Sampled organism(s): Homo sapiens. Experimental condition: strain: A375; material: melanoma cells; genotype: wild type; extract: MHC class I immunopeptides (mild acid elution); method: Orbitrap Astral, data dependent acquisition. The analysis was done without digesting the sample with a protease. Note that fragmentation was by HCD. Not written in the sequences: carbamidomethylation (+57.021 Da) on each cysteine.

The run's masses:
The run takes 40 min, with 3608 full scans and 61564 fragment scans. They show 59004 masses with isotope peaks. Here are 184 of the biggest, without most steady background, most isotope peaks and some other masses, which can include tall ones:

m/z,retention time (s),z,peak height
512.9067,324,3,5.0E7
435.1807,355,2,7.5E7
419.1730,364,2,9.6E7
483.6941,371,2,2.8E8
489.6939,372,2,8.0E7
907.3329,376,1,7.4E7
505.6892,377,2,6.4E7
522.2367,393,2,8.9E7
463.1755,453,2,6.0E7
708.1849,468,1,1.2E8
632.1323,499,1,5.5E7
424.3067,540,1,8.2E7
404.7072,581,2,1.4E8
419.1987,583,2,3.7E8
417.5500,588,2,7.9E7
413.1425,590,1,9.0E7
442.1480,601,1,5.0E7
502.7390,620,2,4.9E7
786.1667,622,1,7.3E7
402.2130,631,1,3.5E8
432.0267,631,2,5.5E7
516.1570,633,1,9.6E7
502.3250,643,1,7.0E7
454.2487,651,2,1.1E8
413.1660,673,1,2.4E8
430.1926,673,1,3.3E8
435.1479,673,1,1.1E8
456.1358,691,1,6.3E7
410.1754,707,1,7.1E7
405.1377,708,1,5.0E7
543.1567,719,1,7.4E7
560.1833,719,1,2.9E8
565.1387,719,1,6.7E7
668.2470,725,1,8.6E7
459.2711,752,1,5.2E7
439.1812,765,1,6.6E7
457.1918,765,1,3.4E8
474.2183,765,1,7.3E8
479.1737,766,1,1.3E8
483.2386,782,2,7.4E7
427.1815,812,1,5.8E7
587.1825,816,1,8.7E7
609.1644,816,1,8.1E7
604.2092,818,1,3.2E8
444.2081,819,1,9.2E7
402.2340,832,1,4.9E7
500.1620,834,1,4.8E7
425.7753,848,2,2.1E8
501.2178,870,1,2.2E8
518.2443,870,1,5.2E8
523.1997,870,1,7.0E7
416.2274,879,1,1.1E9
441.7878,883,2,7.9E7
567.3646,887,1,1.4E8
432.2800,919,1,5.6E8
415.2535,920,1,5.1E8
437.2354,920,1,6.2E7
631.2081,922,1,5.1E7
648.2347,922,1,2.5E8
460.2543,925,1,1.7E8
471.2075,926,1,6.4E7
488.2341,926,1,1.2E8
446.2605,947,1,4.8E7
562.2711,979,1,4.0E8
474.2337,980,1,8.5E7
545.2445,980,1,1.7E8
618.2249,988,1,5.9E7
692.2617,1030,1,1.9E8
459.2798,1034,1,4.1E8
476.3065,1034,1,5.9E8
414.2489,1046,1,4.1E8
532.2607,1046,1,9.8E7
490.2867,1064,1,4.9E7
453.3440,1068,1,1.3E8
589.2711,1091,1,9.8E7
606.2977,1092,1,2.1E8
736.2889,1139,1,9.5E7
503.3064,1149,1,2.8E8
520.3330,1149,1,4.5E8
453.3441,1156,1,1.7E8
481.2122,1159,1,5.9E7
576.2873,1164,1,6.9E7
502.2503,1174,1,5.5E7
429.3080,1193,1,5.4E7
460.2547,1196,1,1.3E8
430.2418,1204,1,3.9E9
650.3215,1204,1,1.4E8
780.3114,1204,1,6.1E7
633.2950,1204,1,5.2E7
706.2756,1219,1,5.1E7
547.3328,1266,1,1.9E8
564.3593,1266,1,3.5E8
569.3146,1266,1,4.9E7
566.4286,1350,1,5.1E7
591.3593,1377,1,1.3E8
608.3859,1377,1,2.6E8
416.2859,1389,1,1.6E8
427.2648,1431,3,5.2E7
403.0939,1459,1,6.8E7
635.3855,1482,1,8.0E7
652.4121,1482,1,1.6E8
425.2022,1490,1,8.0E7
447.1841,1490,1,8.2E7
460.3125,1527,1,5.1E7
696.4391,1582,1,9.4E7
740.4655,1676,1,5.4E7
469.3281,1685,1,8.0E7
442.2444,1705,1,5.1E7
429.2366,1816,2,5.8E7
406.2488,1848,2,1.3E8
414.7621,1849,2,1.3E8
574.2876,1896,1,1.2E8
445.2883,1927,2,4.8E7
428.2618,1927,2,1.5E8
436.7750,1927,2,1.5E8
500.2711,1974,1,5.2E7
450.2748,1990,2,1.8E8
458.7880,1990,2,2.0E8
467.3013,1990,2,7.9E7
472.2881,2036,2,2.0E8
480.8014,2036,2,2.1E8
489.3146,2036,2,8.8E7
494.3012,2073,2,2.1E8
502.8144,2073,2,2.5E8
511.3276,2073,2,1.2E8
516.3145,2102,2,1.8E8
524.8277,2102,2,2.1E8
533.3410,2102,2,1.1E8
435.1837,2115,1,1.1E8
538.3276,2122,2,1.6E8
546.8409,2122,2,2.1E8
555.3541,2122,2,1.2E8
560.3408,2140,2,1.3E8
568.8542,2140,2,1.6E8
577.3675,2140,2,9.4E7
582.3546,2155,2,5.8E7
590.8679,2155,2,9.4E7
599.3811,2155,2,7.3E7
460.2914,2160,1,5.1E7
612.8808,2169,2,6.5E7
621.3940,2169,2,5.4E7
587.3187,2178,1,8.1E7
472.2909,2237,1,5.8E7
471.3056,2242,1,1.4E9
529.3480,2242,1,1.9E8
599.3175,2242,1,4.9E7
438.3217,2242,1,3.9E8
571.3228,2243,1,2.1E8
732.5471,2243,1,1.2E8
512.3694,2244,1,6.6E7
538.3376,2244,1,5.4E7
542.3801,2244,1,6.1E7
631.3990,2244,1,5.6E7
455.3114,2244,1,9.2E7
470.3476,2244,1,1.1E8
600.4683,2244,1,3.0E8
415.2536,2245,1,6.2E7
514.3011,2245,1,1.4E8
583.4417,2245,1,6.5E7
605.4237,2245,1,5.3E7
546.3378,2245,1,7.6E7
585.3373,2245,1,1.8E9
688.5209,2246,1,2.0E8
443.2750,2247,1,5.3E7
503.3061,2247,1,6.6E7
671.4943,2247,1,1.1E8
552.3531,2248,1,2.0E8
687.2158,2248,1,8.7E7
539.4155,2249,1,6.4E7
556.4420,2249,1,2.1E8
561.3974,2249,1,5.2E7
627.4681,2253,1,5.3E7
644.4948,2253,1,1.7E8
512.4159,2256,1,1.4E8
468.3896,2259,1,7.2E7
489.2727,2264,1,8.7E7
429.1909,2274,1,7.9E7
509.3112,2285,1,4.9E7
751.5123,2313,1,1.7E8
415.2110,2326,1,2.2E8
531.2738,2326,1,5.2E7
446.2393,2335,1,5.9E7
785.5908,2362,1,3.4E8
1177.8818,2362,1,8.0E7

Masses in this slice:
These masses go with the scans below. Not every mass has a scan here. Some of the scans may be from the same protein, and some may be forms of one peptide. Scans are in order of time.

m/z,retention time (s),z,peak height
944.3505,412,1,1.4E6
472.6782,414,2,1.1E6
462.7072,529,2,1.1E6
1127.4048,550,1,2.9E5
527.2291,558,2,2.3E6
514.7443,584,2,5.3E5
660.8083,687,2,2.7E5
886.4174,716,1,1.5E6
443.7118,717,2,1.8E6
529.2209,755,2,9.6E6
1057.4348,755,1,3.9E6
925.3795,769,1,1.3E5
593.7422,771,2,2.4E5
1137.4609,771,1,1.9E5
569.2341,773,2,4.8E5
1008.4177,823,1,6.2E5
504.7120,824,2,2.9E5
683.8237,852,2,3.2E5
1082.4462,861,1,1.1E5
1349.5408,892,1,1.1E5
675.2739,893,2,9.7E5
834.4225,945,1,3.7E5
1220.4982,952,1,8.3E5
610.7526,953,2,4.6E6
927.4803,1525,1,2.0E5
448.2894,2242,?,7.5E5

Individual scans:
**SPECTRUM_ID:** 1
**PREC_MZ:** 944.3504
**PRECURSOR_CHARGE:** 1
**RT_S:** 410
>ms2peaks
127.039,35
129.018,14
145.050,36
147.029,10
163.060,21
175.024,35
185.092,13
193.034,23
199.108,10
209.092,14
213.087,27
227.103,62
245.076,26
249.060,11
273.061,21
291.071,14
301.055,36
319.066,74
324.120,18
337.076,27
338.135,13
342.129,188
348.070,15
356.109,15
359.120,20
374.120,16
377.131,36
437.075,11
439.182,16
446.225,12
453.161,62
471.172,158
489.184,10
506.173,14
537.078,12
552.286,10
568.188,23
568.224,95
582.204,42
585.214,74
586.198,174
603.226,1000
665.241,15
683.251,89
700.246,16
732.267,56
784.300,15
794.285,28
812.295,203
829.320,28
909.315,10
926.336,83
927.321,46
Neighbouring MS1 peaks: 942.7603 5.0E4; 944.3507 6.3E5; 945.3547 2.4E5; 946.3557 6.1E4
Assignment: DPEPEDEN
Assignment confidence: 0.99
Could also be: none found
Protein: NADH dehydrogenase [ubiquinone] 1 beta subcomplex subunit 11, mitochondrial (NDUFB11, Q9NX14)
Peaks accounted for: {"a2": 185.092, "int PE-CO": 199.108, "int PE-H2O": 209.092, "b2": 213.087, "int PE": 227.103, "int ED": 245.076, "b3": 342.129, "int EDE-H2O": 356.109, "y3-H2O": 359.120, "int EDE": 374.120, "y3": 377.131, "b4": 439.182, "int EPED": 471.172, "y4": 506.173, "b5": 568.224, "y5-H2O": 585.214, "y5-NH3": 586.198, "y5": 603.226, "b6-H2O": 665.241, "b6": 683.251, "y6": 732.267, "a7": 784.300, "b7-H2O": 794.285, "b7": 812.295, "y7": 829.320, "p-H2O": 926.336, "p-NH3": 927.321}

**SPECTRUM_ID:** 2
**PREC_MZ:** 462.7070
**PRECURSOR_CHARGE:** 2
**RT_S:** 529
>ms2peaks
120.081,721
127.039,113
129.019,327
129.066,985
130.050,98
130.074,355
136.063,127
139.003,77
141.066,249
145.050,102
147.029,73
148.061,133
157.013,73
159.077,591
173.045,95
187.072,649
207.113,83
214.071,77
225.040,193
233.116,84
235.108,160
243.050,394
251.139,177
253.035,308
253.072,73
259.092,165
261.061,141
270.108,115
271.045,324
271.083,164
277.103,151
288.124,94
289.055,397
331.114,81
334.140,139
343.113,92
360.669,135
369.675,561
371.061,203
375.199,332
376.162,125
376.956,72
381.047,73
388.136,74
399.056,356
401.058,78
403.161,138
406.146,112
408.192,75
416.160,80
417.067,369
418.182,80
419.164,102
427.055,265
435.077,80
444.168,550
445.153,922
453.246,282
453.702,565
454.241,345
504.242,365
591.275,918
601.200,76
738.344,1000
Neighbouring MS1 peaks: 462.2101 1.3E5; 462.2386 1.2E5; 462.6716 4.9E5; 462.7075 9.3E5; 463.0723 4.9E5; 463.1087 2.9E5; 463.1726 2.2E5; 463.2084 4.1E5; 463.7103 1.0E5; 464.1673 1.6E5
Assignment: GEFSEARE
Assignment confidence: 0.99
Could also be: none found
Protein: Tubulin alpha-1A chain (TUBA1A, Q71U36) (or a close relative)
Peaks accounted for: {"immonium F": 120.081, "y1-H2O": 130.050, "y1": 148.061, "a2": 159.077, "b2": 187.072, "b3": 334.140, "y6-H2O++": 360.669, "y6++": 369.675, "y3": 375.199, "b4-H2O": 403.161, "p-H2O++": 453.702, "y4": 504.242, "y5": 591.275, "y6": 738.344}

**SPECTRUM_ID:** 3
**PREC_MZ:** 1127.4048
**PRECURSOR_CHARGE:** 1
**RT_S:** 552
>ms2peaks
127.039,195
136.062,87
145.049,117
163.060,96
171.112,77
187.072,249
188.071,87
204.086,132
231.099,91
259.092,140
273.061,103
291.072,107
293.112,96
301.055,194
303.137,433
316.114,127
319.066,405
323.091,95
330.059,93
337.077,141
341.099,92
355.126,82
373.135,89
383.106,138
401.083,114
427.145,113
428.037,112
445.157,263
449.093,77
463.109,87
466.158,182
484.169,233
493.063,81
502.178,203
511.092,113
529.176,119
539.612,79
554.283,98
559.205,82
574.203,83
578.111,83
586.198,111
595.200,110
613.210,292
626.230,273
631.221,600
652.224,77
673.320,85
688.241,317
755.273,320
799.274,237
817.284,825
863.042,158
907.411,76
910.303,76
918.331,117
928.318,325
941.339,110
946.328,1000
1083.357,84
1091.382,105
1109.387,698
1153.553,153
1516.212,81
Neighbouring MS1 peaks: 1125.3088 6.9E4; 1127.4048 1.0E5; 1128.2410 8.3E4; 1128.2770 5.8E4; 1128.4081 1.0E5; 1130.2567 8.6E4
Assignment: GEGEEEGEEY
Assignment confidence: 0.99
Could also be: none found
Protein: Tubulin alpha-1A chain (TUBA1A, Q71U36) (or a close relative)
Peaks accounted for: {"b2": 187.072, "int EE-CO": 231.099, "int EE": 259.092, "y2-H2O": 293.112, "int EGE": 316.114, "b4": 373.135, "int EGEE": 445.157, "b5-H2O": 484.169, "b5": 502.178, "b6-H2O": 613.210, "y5": 626.230, "b6": 631.221, "b7": 688.241, "y6": 755.273, "b8-H2O": 799.274, "b8": 817.284, "a9": 918.331, "b9-H2O": 928.318, "y8": 941.339, "b9": 946.328, "p-H2O": 1109.387}

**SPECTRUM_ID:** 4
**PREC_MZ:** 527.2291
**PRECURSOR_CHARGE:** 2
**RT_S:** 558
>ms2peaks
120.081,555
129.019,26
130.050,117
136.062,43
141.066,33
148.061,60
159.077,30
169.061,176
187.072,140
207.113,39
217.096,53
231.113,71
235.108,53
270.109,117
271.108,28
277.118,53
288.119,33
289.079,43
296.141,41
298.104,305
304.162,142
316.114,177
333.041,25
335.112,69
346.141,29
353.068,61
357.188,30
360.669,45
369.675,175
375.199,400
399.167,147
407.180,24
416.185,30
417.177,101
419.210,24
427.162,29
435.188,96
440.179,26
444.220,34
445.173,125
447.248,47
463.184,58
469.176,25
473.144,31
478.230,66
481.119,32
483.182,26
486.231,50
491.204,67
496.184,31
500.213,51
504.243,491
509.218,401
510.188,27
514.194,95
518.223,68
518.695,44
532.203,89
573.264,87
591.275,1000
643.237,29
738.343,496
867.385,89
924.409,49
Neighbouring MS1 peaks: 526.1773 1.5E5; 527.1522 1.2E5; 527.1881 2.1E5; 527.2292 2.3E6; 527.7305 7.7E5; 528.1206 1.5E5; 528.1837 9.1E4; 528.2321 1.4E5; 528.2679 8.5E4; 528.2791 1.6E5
Against scan 2, the neutral mass is about 129.04 Da heavier. Shared peaks include that scan's y1, y3, y4, y5, y6 and y6++. Shifted by that mass: that scan's b2 to 316.114 (b3 here), b3 to 463.184 (b4 here).
Assignment: EGEFSEARE
Assignment confidence: 0.99
Could also be: none found
Protein: Tubulin alpha-1A chain (TUBA1A, Q71U36) (or a close relative)
Peaks accounted for: {"immonium F": 120.081, "y1-H2O": 130.050, "y1": 148.061, "a2": 159.077, "b2-H2O": 169.061, "b2": 187.072, "int FS-CO": 207.113, "int FS-H2O": 217.096, "int FS": 235.108, "int EF": 277.118, "a3": 288.119, "y5++": 296.141, "b3-H2O": 298.104, "y2": 304.162, "b3": 316.114, "y3-H2O": 357.188, "y6-H2O++": 360.669, "y6++": 369.675, "y3": 375.199, "a4": 435.188, "int SEAR": 444.220, "b4-H2O": 445.173, "b4": 463.184, "y4-H2O": 486.231, "y4": 504.243, "p-H2O++": 518.223, "b5-H2O": 532.203, "y5-H2O": 573.264, "y5": 591.275, "y6": 738.343, "y7": 867.385, "y8": 924.409}

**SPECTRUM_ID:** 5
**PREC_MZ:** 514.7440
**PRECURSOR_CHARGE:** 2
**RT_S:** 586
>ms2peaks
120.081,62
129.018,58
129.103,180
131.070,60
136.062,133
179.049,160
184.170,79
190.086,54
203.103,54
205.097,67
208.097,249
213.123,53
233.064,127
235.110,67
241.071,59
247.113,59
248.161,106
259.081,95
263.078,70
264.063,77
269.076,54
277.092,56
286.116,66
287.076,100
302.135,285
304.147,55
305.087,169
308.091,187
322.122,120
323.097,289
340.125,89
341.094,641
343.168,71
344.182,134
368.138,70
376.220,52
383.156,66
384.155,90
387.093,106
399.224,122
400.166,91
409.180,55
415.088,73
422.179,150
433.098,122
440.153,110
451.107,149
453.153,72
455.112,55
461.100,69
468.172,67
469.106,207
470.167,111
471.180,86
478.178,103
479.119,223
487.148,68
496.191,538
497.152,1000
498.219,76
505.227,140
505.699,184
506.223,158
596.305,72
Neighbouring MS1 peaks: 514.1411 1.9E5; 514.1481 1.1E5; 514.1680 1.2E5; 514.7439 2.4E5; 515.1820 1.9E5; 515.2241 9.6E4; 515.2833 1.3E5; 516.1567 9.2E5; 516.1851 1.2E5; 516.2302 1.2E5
Assignment: GGGGGFGYQKT
Assignment confidence: 0.90
Could also be: none found
Protein: ATP-dependent RNA helicase DDX18 (DDX18, Q9NVP1)
Peaks accounted for: {"immonium F": 120.081, "y2": 248.161, "b5": 286.116, "y3": 376.220, "p-NH3++": 506.223, "y5": 596.305}

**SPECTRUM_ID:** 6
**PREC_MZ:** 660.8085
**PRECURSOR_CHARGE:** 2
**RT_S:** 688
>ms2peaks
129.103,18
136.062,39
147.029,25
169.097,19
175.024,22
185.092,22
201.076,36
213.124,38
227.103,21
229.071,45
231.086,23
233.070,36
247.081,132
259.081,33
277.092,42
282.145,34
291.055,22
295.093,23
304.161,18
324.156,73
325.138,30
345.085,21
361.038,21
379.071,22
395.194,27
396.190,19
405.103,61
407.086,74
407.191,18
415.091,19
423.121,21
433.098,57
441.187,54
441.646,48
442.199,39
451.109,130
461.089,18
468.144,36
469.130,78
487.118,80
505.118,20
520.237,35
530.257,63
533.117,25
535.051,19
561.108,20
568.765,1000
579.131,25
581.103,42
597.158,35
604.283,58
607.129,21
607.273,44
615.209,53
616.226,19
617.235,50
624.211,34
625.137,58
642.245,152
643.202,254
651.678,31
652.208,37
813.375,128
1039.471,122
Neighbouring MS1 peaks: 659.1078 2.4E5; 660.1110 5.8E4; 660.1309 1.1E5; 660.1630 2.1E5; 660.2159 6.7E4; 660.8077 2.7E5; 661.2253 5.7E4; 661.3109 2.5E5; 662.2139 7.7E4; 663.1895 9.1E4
Assignment: (ac)-AAPPEPGEPEER
Assignment confidence: 0.95
Could also be: none found
Protein: Cytochrome c oxidase assembly protein COX20, mitochondrial (COX20, Q5RI15)
Peaks accounted for: {"b2": 185.092, "b3": 282.145, "y2": 304.161, "int PPE": 324.156, "int APPE": 395.194, "y7++": 407.191, "y9++": 520.237, "y4": 530.257, "y10++": 568.765, "y11++": 604.283, "int PPEPGE": 607.273, "y7": 813.375, "y9": 1039.471}

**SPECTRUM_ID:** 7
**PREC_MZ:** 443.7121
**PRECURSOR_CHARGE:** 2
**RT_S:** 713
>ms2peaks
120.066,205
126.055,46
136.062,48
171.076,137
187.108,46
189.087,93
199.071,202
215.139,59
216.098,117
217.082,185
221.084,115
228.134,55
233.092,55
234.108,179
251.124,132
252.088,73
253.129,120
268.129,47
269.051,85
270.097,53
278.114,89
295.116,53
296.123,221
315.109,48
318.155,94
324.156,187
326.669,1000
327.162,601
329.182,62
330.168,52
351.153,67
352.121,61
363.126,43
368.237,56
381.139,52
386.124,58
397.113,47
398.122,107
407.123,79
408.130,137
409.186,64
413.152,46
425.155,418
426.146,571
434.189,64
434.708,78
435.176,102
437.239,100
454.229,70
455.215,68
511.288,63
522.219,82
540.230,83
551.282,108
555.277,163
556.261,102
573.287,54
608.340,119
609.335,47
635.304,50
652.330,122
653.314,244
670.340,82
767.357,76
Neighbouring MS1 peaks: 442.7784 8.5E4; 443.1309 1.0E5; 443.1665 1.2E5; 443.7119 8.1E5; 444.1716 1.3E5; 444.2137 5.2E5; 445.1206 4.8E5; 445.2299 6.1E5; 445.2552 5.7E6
Assignment: ESPPEINT
Assignment confidence: 0.99
Could also be: none found
Protein: Kappa-casein (CSN3, P02668, Bos taurus), a common contaminant
Peaks accounted for: {"y1": 120.066, "a2": 189.087, "b2-H2O": 199.071, "y2-H2O": 216.098, "b2": 217.082, "y2": 234.108, "b3-H2O": 296.123, "int PPE": 324.156, "y3-H2O": 329.182, "y3-NH3": 330.168, "p-H2O++": 434.708, "int PPEI": 437.239, "int PEIN": 454.229, "b5-H2O": 522.219, "b5": 540.230, "int PPEIN": 551.282, "y5-H2O": 555.277, "y5-NH3": 556.261, "y5": 573.287, "b6-H2O": 635.304, "y6-H2O": 652.330, "b6": 653.314, "y6": 670.340, "b7": 767.357}

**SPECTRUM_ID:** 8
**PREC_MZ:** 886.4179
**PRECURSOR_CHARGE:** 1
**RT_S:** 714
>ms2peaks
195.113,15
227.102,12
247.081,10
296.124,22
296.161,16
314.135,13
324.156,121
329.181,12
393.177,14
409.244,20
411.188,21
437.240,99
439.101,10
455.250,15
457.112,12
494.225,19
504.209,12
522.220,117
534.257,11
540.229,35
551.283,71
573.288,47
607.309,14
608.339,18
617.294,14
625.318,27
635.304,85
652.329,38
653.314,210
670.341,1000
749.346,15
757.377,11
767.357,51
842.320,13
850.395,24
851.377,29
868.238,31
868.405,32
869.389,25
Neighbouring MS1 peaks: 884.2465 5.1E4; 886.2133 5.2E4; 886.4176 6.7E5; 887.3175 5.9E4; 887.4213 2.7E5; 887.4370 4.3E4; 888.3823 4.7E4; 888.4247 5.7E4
Same neutral mass as scan 7, at another charge and at about the same time. The peaks in common include that scan's b5, b6, b7, y5 and y6.
Assignment: ESPPEINT
Assignment confidence: 0.99
Could also be: none found
Protein: Kappa-casein (CSN3, P02668, Bos taurus), a common contaminant
Peaks accounted for: {"int PP": 195.113, "int PE": 227.102, "b3": 314.135, "int PPE": 324.156, "y3-H2O": 329.181, "b4-H2O": 393.177, "b4": 411.188, "int PPEI": 437.240, "b5-H2O": 522.220, "b5": 540.229, "int PPEIN": 551.283, "y5": 573.288, "a6": 625.318, "b6-H2O": 635.304, "y6-H2O": 652.329, "b6": 653.314, "y6": 670.341, "b7-H2O": 749.346, "y7": 757.377, "b7": 767.357, "p-H2O": 868.405, "p-NH3": 869.389}

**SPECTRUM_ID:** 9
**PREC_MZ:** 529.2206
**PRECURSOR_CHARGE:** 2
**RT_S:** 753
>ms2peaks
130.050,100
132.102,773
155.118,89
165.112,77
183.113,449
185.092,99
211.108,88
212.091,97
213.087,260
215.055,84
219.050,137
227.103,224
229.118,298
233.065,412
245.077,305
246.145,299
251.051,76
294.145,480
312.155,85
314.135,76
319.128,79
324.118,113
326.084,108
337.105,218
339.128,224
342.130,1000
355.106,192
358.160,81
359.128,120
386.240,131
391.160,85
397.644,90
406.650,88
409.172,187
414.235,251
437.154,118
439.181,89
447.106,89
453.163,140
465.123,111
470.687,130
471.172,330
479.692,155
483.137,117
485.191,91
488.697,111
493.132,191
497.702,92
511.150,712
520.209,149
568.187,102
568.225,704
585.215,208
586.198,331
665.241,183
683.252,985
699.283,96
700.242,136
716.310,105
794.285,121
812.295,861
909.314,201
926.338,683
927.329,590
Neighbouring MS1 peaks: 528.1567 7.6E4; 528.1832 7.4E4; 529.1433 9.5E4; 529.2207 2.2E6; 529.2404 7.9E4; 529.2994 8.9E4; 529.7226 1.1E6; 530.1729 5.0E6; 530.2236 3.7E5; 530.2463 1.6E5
Against scan 1, the neutral mass is about 113.08 Da heavier. The peaks in common include scan 1's b2, b3, b4, b5, b6 and b7. Moved by the same mass: scan 1's y5 to 716.310 (y6 here).
Assignment: DPEPEDENL
Assignment confidence: 0.98
Could also be: none found
Protein: NADH dehydrogenase [ubiquinone] 1 beta subcomplex subunit 11, mitochondrial (NDUFB11, Q9NX14)
Peaks accounted for: {"y1": 132.102, "a2": 185.092, "b2": 213.087, "int PE": 227.103, "y2-NH3": 229.118, "int ED": 245.077, "y2": 246.145, "a3": 314.135, "b3-H2O": 324.118, "b3": 342.130, "y3-NH3": 358.160, "b4": 439.181, "int EPED": 471.172, "p-H2O++": 520.209, "b5": 568.225, "int PEDEN": 585.215, "b6-H2O": 665.241, "b6": 683.252, "y6-NH3": 699.283, "y6": 716.310, "b7-H2O": 794.285, "b7": 812.295, "b8-NH3": 909.314, "b8": 926.338}

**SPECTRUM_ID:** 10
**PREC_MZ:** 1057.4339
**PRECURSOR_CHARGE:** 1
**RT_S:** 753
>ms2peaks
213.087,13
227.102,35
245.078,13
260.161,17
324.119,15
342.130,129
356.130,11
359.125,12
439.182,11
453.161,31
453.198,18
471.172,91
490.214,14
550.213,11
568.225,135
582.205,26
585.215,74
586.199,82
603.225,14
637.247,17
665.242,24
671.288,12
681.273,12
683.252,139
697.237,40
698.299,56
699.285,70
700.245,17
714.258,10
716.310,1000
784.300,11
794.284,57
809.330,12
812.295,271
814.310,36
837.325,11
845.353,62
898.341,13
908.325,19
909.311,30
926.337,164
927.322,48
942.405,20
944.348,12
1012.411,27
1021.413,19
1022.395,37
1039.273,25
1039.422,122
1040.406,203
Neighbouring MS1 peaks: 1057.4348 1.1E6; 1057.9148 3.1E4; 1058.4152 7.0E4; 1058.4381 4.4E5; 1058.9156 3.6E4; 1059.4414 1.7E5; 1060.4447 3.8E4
The same neutral mass as scan 9, at another charge and at about the same time. The peaks in common include scan 9's b2, b3, b4, b5, b6, b7, b8 and y6.
Assignment: DPEPEDENL
Assignment confidence: 0.99
Could also be: none found
Protein: NADH dehydrogenase [ubiquinone] 1 beta subcomplex subunit 11, mitochondrial (NDUFB11, Q9NX14)
Peaks accounted for: {"b2": 213.087, "int PE": 227.102, "int ED": 245.078, "b3": 342.130, "b4": 439.182, "int PEPE": 453.198, "int EPED": 471.172, "y4": 490.214, "b5-H2O": 550.213, "b5": 568.225, "int PEDEN": 585.215, "b6-H2O": 665.242, "b6": 683.252, "y6-H2O": 698.299, "y6-NH3": 699.285, "y6": 716.310, "a7": 784.300, "b7-H2O": 794.284, "b7": 812.295, "y7": 845.353, "a8": 898.341, "b8-H2O": 908.325, "b8-NH3": 909.311, "b8": 926.337, "y8": 942.405, "p-H2O": 1039.422, "p-NH3": 1040.406}

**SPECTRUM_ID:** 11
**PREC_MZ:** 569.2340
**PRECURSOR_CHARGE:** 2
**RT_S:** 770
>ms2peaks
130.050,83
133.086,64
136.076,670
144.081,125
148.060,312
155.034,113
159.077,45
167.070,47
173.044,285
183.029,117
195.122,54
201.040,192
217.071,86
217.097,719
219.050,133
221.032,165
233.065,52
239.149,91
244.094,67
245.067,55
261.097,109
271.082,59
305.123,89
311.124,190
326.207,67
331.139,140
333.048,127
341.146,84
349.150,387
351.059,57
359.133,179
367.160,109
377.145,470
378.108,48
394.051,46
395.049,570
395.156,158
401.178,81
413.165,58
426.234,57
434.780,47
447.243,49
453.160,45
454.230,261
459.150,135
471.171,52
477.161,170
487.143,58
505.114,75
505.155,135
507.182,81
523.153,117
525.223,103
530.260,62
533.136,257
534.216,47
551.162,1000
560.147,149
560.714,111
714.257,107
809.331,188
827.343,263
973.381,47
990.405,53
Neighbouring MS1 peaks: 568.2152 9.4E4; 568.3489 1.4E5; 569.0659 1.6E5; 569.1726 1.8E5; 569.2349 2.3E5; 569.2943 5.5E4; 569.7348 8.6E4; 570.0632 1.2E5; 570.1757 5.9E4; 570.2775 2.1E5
Assignment: EPEDENLYE
Assignment confidence: 0.95
Could also be: none found
Protein: NADH dehydrogenase [ubiquinone] 1 beta subcomplex subunit 11, mitochondrial (NDUFB11, Q9NX14)
Peaks accounted for: {"y1-H2O": 130.050, "immonium Y": 136.076, "y1": 148.060, "y2": 311.124, "b4-H2O": 453.160, "b4": 471.171, "p-NH3++": 560.714, "b6": 714.257, "b7-H2O": 809.331, "b7": 827.343, "b8-NH3": 973.381, "b8": 990.405}

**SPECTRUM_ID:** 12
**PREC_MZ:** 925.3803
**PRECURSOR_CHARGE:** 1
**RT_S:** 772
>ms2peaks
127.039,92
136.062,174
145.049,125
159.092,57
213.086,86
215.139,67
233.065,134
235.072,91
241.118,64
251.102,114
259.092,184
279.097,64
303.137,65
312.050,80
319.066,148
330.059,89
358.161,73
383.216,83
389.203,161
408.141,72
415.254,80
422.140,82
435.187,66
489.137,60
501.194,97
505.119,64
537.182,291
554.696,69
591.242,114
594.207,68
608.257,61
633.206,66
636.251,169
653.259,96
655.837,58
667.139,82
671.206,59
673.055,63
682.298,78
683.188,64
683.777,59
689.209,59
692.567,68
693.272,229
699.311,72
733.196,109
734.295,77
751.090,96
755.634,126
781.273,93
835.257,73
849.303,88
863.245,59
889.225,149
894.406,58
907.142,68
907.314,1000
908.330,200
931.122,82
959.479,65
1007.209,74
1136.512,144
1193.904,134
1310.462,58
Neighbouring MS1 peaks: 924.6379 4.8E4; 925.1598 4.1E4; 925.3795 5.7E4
Assignment: DYEEVGVD
Assignment confidence: 0.98
Could also be: none found
Protein: Tubulin alpha-1A chain (TUBA1A, Q71U36) (or a close relative)
Peaks accounted for: {"a2": 251.102, "b2": 279.097, "y4": 389.203, "b3": 408.141, "b4": 537.182, "a5": 608.257, "b5": 636.251, "b6": 693.272}

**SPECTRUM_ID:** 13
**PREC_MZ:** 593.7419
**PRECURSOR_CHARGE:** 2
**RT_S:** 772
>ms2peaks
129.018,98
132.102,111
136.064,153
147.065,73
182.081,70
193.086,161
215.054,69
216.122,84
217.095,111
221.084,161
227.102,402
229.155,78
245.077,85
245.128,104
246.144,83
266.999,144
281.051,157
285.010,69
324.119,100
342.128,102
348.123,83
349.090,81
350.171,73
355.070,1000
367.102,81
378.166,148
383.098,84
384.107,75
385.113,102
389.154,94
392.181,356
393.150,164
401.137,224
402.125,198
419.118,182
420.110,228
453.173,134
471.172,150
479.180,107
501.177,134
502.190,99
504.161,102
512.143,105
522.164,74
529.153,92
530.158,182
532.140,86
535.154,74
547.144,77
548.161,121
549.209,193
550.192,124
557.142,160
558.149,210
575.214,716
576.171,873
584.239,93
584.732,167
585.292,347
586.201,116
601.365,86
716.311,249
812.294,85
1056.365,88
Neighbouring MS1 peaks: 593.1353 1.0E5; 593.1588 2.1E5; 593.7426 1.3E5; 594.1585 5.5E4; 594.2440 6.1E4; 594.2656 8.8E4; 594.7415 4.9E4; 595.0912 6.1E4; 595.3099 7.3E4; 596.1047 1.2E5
Compared with scan 9, the neutral mass is about 129.04 Da heavier. The peaks in common include that scan's y1, y2 and y6. Moved by the same mass: that scan's b2 to 342.128 (b3 here), b3 to 471.172 (b4 here), b6 to 812.294 (b7 here).
Assignment: EDPEPEDENL
Assignment confidence: 0.90
Could also be: none found
Protein: NADH dehydrogenase [ubiquinone] 1 beta subcomplex subunit 11, mitochondrial (NDUFB11, Q9NX14)
Peaks accounted for: {"y1": 132.102, "b2": 245.077, "y2": 246.144, "b3-H2O": 324.119, "b3": 342.128, "b4": 471.172, "p-H2O++": 584.732, "y6": 716.311, "b7": 812.294}

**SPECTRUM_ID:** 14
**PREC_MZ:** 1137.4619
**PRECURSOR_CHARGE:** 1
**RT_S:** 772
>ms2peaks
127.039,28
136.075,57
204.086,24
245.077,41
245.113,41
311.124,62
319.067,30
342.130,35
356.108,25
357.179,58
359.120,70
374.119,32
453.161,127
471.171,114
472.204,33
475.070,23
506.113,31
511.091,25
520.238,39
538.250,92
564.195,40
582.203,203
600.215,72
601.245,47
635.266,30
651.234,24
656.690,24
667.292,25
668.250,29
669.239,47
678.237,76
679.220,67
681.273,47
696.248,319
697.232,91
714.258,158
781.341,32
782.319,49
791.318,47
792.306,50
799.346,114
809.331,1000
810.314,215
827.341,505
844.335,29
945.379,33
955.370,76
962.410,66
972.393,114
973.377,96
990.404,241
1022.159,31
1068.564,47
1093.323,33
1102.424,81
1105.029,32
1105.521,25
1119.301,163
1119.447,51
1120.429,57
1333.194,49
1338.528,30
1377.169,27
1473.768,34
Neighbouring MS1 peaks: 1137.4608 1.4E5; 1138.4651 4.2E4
Same neutral mass as scan 11, at another charge and at about the same time. Shared peaks include scan 11's b4, b6, b7, b8 and y2.
Assignment: EPEDENLYE
Assignment confidence: 0.99
Could also be: none found
Protein: NADH dehydrogenase [ubiquinone] 1 beta subcomplex subunit 11, mitochondrial (NDUFB11, Q9NX14)
Peaks accounted for: {"immonium Y": 136.075, "int ED": 245.077, "y2": 311.124, "int PED": 342.130, "int EDE-H2O": 356.108, "int ENL": 357.179, "int DEN": 359.120, "int EDE": 374.119, "b4-H2O": 453.161, "b4": 471.171, "int DENL": 472.204, "y4-H2O": 520.238, "y4": 538.250, "b5-H2O": 582.203, "b5": 600.215, "y5": 667.292, "b6-H2O": 696.248, "b6-NH3": 697.232, "b6": 714.258, "y6": 782.319, "a7": 799.346, "b7-H2O": 809.331, "b7-NH3": 810.314, "b7": 827.341, "a8": 962.410, "b8-H2O": 972.393, "b8-NH3": 973.377, "b8": 990.404, "p-H2O": 1119.447, "p-NH3": 1120.429}

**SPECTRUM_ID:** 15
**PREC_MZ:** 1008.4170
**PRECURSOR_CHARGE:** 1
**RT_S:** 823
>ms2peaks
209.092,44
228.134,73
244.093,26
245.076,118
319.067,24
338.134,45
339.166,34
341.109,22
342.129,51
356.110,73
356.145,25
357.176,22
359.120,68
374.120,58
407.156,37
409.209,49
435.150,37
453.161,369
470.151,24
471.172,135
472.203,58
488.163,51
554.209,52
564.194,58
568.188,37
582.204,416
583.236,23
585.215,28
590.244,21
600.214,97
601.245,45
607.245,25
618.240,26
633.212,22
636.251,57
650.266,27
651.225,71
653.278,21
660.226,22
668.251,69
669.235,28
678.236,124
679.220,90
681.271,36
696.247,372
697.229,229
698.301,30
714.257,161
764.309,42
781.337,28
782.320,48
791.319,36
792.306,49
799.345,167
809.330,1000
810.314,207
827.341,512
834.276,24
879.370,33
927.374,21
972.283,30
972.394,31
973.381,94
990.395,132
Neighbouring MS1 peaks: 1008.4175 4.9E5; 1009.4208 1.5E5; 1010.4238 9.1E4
Against scan 11, the neutral mass is about 129.04 Da lighter. Shared peaks include scan 11's b4, b6 and b7.
Assignment: EPEDENLY
Assignment confidence: 0.99
Could also be: none found
Protein: NADH dehydrogenase [ubiquinone] 1 beta subcomplex subunit 11, mitochondrial (NDUFB11, Q9NX14)
Peaks accounted for: {"int NL": 228.134, "int EN": 244.093, "int ED": 245.076, "int ENL-H2O": 339.166, "int DEN-H2O": 341.109, "int PED": 342.129, "int EDE-H2O": 356.110, "b3": 356.145, "int ENL": 357.176, "int DEN": 359.120, "int EDE": 374.120, "y3": 409.209, "b4-H2O": 453.161, "b4": 471.172, "int DENL": 472.203, "int EDEN": 488.163, "b5-H2O": 582.204, "int PEDEN": 585.215, "b5": 600.214, "y5-NH3": 636.251, "y5": 653.278, "b6-H2O": 696.247, "b6-NH3": 697.229, "int PEDENL": 698.301, "b6": 714.257, "y6-H2O": 764.309, "y6": 782.320, "a7": 799.345, "b7-H2O": 809.330, "b7-NH3": 810.314, "b7": 827.341, "y7": 879.370, "p-H2O": 990.395}

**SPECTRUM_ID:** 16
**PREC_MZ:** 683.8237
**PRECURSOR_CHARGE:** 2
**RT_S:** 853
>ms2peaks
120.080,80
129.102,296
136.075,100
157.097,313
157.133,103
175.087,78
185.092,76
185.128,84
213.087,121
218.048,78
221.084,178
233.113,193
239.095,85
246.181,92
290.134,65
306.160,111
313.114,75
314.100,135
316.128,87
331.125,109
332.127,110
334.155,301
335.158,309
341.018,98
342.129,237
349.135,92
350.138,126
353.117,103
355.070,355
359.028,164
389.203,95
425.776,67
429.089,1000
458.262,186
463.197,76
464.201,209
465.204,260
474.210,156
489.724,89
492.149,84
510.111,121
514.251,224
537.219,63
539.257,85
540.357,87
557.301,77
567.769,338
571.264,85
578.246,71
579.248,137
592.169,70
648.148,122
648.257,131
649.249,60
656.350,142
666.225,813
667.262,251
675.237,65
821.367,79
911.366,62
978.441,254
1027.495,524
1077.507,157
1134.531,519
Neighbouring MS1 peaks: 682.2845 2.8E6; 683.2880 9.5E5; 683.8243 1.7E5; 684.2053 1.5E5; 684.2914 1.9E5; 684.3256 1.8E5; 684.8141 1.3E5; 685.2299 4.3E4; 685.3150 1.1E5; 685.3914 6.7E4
Relative to scan 12, the neutral mass is about 441.26 Da heavier. Shared peaks include scan 12's y4. Moved by the same mass: scan 12's b4 to 978.441 (b8 here), b5 to 1077.507 (b9 here), b6 to 1134.531 (b10 here).
Assignment: ALEKDYEEVGVD
Assignment confidence: 0.90
Could also be: none found
Protein: Tubulin alpha-1A chain (TUBA1A, Q71U36) (or a close relative)
Peaks accounted for: {"immonium Y": 136.075, "a2": 157.133, "b2": 185.128, "y2": 233.113, "y3": 290.134, "y4": 389.203, "b8++": 489.724, "b9++": 539.257, "b10++": 567.769, "b8": 978.441, "b9": 1077.507, "b10": 1134.531}
Probable second peptide in the scan: DPEPEDEVPDVK [z=2] - b2 213.087, y2 246.181, b3 342.129, y4 458.262, b8 911.366, y9 1027.495

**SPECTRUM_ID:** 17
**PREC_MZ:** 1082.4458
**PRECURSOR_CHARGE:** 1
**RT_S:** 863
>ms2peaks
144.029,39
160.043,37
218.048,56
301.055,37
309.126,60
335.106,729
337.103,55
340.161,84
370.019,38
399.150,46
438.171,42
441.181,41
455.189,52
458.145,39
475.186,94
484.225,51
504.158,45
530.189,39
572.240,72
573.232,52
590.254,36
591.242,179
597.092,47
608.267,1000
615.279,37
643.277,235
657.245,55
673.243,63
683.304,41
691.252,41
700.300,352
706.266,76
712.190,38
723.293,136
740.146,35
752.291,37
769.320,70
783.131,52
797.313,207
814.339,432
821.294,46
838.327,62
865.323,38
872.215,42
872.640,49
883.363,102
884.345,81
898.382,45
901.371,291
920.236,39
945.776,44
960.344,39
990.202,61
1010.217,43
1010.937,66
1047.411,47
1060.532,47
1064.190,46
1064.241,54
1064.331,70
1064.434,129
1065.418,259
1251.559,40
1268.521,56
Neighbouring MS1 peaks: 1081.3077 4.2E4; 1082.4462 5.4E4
Assignment: IMDDPAGNSY
Assignment confidence: 0.99
Could also be: none found
Protein: Zinc finger protein ZPR1 (ZPR1, O75312)
Peaks accounted for: {"int PAGN": 340.161, "int DDPA": 399.150, "b4": 475.186, "b5": 572.240, "y6-H2O": 590.254, "y6-NH3": 591.242, "y6": 608.267, "a6": 615.279, "b6": 643.277, "b7": 700.300, "y7-NH3": 706.266, "y7": 723.293, "b8-NH3": 797.313, "b8": 814.339, "y8-NH3": 821.294, "y8": 838.327, "b9-H2O": 883.363, "b9-NH3": 884.345, "b9": 901.371, "p-H2O": 1064.434, "p-NH3": 1065.418}

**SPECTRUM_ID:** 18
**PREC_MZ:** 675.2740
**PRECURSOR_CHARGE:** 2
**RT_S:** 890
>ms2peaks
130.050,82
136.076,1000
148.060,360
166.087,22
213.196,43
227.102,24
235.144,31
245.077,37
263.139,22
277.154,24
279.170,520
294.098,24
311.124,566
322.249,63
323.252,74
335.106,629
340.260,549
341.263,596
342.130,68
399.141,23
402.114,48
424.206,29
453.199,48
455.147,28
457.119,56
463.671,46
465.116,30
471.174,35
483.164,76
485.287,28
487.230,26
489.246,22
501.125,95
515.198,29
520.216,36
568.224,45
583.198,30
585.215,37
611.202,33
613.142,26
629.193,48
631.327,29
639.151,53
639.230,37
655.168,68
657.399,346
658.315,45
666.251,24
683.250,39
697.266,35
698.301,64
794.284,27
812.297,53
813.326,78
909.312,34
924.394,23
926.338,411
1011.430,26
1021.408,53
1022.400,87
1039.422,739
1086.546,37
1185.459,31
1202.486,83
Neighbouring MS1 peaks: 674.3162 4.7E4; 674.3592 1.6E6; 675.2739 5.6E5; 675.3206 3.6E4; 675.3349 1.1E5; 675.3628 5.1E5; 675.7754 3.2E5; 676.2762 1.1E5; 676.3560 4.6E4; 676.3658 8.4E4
Compared with scan 14, this peptide measures about 212.08 Da heavier. The peaks in common include scan 14's y2. Moved by the same mass: that scan's b4 to 683.250 (b6 here), b5 to 812.297 (b7 here), b6 to 926.338 (b8 here), b7 to 1039.422 (b9 here), b8 to 1202.486 (b10 here).
Assignment: DPEPEDENLYE
Assignment confidence: 0.98
Could also be: none found
Protein: NADH dehydrogenase [ubiquinone] 1 beta subcomplex subunit 11, mitochondrial (NDUFB11, Q9NX14)
Peaks accounted for: {"y1-H2O": 130.050, "immonium Y": 136.076, "y1": 148.060, "int PE": 227.102, "int ED": 245.077, "int LY": 277.154, "y2": 311.124, "b3": 342.130, "y3": 424.206, "int PEPE": 453.199, "int EPED": 471.174, "b5": 568.224, "int PEDEN": 585.215, "b6": 683.250, "int PEPEDE": 697.266, "int PEDENL": 698.301, "b7-H2O": 794.284, "b7": 812.297, "b8-NH3": 909.312, "b8": 926.338, "a9": 1011.430, "b9-H2O": 1021.408, "b9-NH3": 1022.400, "b9": 1039.422, "b10-NH3": 1185.459, "b10": 1202.486}

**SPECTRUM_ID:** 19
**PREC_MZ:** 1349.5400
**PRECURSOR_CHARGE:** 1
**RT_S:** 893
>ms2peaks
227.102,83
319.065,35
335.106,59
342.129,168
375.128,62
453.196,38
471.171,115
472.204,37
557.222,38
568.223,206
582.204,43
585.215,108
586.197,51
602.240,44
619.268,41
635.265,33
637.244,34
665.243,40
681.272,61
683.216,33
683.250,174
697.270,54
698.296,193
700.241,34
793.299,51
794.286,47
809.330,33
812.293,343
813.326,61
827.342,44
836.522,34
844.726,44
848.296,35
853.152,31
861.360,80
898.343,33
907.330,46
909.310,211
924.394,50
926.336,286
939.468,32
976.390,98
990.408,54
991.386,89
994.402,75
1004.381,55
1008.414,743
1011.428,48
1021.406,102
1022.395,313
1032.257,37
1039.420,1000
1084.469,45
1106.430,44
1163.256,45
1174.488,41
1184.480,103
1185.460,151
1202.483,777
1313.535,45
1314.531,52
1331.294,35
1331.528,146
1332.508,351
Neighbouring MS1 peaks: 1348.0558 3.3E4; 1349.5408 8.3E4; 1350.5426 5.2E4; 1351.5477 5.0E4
Same neutral mass as scan 18, at another charge and at about the same time. Recurring here: scan 18's b3, b5, b6, b7, b8, b9 and b10.
Assignment: DPEPEDENLYE
Assignment confidence: 0.99
Could also be: none found
Protein: NADH dehydrogenase [ubiquinone] 1 beta subcomplex subunit 11, mitochondrial (NDUFB11, Q9NX14)
Peaks accounted for: {"int PE": 227.102, "b3": 342.129, "int PEPE": 453.196, "int EPED": 471.171, "int DENL": 472.204, "b5": 568.223, "int PEDEN": 585.215, "b6-H2O": 665.243, "b6": 683.250, "int PEPEDE": 697.270, "int PEDENL": 698.296, "b7-H2O": 794.286, "b7": 812.293, "a8": 898.343, "b8-NH3": 909.310, "b8": 926.336, "y8-H2O": 990.408, "y8-NH3": 991.386, "y8": 1008.414, "a9": 1011.428, "b9-H2O": 1021.406, "b9-NH3": 1022.395, "b9": 1039.420, "a10": 1174.488, "b10-H2O": 1184.480, "b10-NH3": 1185.460, "b10": 1202.483, "p-H2O": 1331.528, "p-NH3": 1332.508}

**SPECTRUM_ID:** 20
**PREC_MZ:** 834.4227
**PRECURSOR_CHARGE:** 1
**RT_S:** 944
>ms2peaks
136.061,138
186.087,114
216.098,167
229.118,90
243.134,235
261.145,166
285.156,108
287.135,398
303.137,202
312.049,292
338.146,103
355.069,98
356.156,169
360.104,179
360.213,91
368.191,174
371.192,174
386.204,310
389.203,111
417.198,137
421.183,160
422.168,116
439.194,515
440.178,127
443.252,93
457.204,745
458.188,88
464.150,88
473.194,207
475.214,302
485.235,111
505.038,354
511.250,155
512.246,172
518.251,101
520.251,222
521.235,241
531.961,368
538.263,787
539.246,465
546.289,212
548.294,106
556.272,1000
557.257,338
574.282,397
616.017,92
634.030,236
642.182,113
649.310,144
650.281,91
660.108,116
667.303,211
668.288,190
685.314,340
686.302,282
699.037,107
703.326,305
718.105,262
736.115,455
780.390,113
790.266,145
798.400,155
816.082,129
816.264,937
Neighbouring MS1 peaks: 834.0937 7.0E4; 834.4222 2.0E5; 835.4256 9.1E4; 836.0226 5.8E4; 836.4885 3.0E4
Assignment: ANTSTVEL
Assignment confidence: 0.99
Could also be: none found
Protein: Ribonuclease P protein subunit p20 (POP7, O75817)
Peaks accounted for: {"b2": 186.087, "y2-H2O": 243.134, "y2": 261.145, "b3": 287.135, "b4-H2O": 356.156, "y3": 360.213, "int TSTV": 389.203, "int STVE": 417.198, "y4-H2O": 443.252, "b5-H2O": 457.204, "b5-NH3": 458.188, "b5": 475.214, "a6": 546.289, "y5": 548.294, "b6-H2O": 556.272, "b6-NH3": 557.257, "b6": 574.282, "b7-H2O": 685.314, "b7-NH3": 686.302, "b7": 703.326}

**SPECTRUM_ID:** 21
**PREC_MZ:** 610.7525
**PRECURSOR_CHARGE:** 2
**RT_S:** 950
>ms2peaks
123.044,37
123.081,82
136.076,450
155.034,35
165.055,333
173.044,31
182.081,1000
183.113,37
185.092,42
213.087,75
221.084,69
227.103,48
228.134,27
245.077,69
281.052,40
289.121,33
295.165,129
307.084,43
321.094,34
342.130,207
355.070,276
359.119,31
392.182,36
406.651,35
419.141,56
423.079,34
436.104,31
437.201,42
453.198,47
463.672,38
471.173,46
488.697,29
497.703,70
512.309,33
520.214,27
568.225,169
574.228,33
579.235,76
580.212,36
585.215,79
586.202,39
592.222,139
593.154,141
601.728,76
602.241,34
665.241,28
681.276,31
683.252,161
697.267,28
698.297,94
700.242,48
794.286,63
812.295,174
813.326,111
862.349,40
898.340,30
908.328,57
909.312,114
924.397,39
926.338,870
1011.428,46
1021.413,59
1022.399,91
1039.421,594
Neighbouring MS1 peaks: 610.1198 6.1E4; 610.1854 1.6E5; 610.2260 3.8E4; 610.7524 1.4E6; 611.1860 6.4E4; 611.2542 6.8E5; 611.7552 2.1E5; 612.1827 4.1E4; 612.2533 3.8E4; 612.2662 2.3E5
Against scan 19, the neutral mass is about 129.04 Da lighter. Shared peaks include scan 19's b3, b5, b6, b7, b8 and b9.
Assignment: DPEPEDENLY
Assignment confidence: 0.90
Could also be: PDEPEDENLY 0.10
The peaks leave doubt about the order of one residue pair.
Protein: NADH dehydrogenase [ubiquinone] 1 beta subcomplex subunit 11, mitochondrial (NDUFB11, Q9NX14)
Fragments explained for the leading candidate: {"immonium Y": 136.076, "y1": 182.081, "a2": 185.092, "b2": 213.087, "int PE": 227.103, "int NL": 228.134, "int ED": 245.077, "y2": 295.165, "b3": 342.130, "int DEN": 359.119, "y3-NH3": 392.182, "int PEPE": 453.198, "int EPED": 471.173, "b5": 568.225, "int PEDEN": 585.215, "p-NH3++": 602.241, "b6-H2O": 665.241, "b6": 683.252, "int PEPEDE": 697.267, "int PEDENL": 698.297, "b7-H2O": 794.286, "b7": 812.295, "y7-NH3": 862.349, "a8": 898.340, "b8-H2O": 908.328, "b8-NH3": 909.312, "b8": 926.338, "a9": 1011.428, "b9-H2O": 1021.413, "b9-NH3": 1022.399, "b9": 1039.421}

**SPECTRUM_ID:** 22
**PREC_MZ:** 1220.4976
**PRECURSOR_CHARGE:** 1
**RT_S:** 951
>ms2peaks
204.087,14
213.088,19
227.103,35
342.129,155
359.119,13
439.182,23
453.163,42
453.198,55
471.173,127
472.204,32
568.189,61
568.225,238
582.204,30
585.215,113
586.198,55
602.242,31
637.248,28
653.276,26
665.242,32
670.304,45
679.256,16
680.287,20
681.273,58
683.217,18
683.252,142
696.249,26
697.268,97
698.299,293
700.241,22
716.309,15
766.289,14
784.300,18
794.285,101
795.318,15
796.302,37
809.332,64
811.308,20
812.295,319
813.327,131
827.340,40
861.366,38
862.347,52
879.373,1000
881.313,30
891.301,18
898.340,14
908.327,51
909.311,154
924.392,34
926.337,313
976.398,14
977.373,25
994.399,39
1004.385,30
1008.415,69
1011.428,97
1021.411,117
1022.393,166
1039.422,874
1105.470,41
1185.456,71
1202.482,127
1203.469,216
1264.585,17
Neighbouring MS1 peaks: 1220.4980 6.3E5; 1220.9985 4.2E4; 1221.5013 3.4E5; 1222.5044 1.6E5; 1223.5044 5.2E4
Same neutral mass as scan 21, at another charge and at about the same time. Shared peaks include that scan's b2, b3, b5, b6, b7, b8 and b9.
Assignment: DPEPEDENLY
Assignment confidence: 0.99
Could also be: none found
Protein: NADH dehydrogenase [ubiquinone] 1 beta subcomplex subunit 11, mitochondrial (NDUFB11, Q9NX14)
Peaks accounted for: {"b2": 213.088, "int PE": 227.103, "b3": 342.129, "int DEN": 359.119, "b4": 439.182, "int PEPE": 453.198, "int EPED": 471.173, "int DENL": 472.204, "b5": 568.225, "int PEDEN": 585.215, "y5": 653.276, "b6-H2O": 665.242, "b6": 683.252, "int PEPEDE": 697.268, "int PEDENL": 698.299, "a7": 784.300, "b7-H2O": 794.285, "b7": 812.295, "y7-H2O": 861.366, "y7-NH3": 862.347, "y7": 879.373, "a8": 898.340, "b8-H2O": 908.327, "b8-NH3": 909.311, "b8": 926.337, "y8": 1008.415, "a9": 1011.428, "b9-H2O": 1021.411, "b9-NH3": 1022.393, "b9": 1039.422, "y9": 1105.470, "p-H2O": 1202.482, "p-NH3": 1203.469}

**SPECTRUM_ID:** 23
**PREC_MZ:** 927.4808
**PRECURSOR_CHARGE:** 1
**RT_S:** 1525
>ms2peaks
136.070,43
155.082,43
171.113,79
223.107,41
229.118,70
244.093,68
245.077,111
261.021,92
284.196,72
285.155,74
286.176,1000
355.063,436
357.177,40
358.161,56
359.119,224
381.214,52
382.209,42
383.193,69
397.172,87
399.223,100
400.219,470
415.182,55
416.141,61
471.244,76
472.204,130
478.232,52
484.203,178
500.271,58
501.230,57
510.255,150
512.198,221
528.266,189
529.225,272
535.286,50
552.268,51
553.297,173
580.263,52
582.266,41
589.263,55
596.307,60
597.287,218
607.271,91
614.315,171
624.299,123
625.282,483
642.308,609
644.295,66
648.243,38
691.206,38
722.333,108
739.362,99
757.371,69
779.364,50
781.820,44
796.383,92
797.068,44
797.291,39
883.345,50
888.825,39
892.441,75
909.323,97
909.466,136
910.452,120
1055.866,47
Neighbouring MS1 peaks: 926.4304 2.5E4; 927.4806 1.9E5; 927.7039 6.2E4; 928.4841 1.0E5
Assignment: GLIDENPGL
Assignment confidence: 0.99
Could also be: none found
Protein: DNA-dependent protein kinase catalytic subunit (PRKDC, P78527)
Peaks accounted for: {"int PG": 155.082, "b2": 171.113, "int ID": 229.118, "int EN": 244.093, "int DE": 245.077, "b3": 284.196, "y3": 286.176, "int IDE": 358.161, "int DEN": 359.119, "b4-H2O": 381.214, "y4-H2O": 382.209, "y4-NH3": 383.193, "b4": 399.223, "y4": 400.219, "int LIDE": 471.244, "int IDEN": 472.204, "a5": 500.271, "b5-H2O": 510.255, "b5": 528.266, "a6": 614.315, "b6-H2O": 624.299, "b6-NH3": 625.282, "b6": 642.308, "b7-NH3": 722.333, "b7": 739.362, "y7": 757.371, "b8-NH3": 779.364, "b8": 796.383, "p-H2O": 909.466, "p-NH3": 910.452}

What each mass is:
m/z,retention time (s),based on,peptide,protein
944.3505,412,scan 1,DPEPEDEN,NDUFB11
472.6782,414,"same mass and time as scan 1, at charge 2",DPEPEDEN,NDUFB11
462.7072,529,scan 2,GEFSEARE,TUBA1A (or a close relative)
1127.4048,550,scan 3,GEGEEEGEEY,TUBA1A (or a close relative)
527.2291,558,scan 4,EGEFSEARE,TUBA1A (or a close relative)
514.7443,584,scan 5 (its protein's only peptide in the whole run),GGGGGFGYQKT,DDX18 (rests on one peptide)
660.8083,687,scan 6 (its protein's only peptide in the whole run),(ac)-AAPPEPGEPEER,COX20 (rests on one peptide)
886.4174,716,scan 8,ESPPEINT,"CSN3 of Bos taurus, a contaminant"
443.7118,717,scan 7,ESPPEINT,"CSN3 of Bos taurus, a contaminant"
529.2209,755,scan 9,DPEPEDENL,NDUFB11
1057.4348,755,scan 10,DPEPEDENL,NDUFB11
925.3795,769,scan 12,DYEEVGVD,TUBA1A (or a close relative)
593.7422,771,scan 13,EDPEPEDENL,NDUFB11
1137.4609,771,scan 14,EPEDENLYE,NDUFB11
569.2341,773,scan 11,EPEDENLYE,NDUFB11
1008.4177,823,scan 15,EPEDENLY,NDUFB11
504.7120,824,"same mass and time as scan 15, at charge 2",EPEDENLY,NDUFB11
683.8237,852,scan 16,ALEKDYEEVGVD,TUBA1A (or a close relative)
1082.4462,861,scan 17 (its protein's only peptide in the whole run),IMDDPAGNSY,ZPR1 (rests on one peptide)
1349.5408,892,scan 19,DPEPEDENLYE,NDUFB11
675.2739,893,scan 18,DPEPEDENLYE,NDUFB11
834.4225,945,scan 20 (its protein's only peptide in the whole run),ANTSTVEL,POP7 (rests on one peptide)
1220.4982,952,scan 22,DPEPEDENLY,NDUFB11
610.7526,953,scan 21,DPEPEDENLY,NDUFB11
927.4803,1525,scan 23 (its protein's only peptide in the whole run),GLIDENPGL,PRKDC (rests on one peptide)
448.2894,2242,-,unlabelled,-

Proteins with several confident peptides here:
- Scans 1, 9, 10, 11, 13, 14, 15, 18, 19, 21 and 22: 7 peptides of NADH dehydrogenase [ubiquinone] 1 beta subcomplex subunit 11, mitochondrial (NDUFB11, Q9NX14). These scans cover residues 57-68 of its 153 residues.
- Scans 2, 3, 4, 12 and 16: 5 peptides of Tubulin alpha-1A chain (TUBA1A, Q71U36). These scans cover residues 415-423, 427-438 and 442-451 of its 451 residues. Each could also come from a close relative.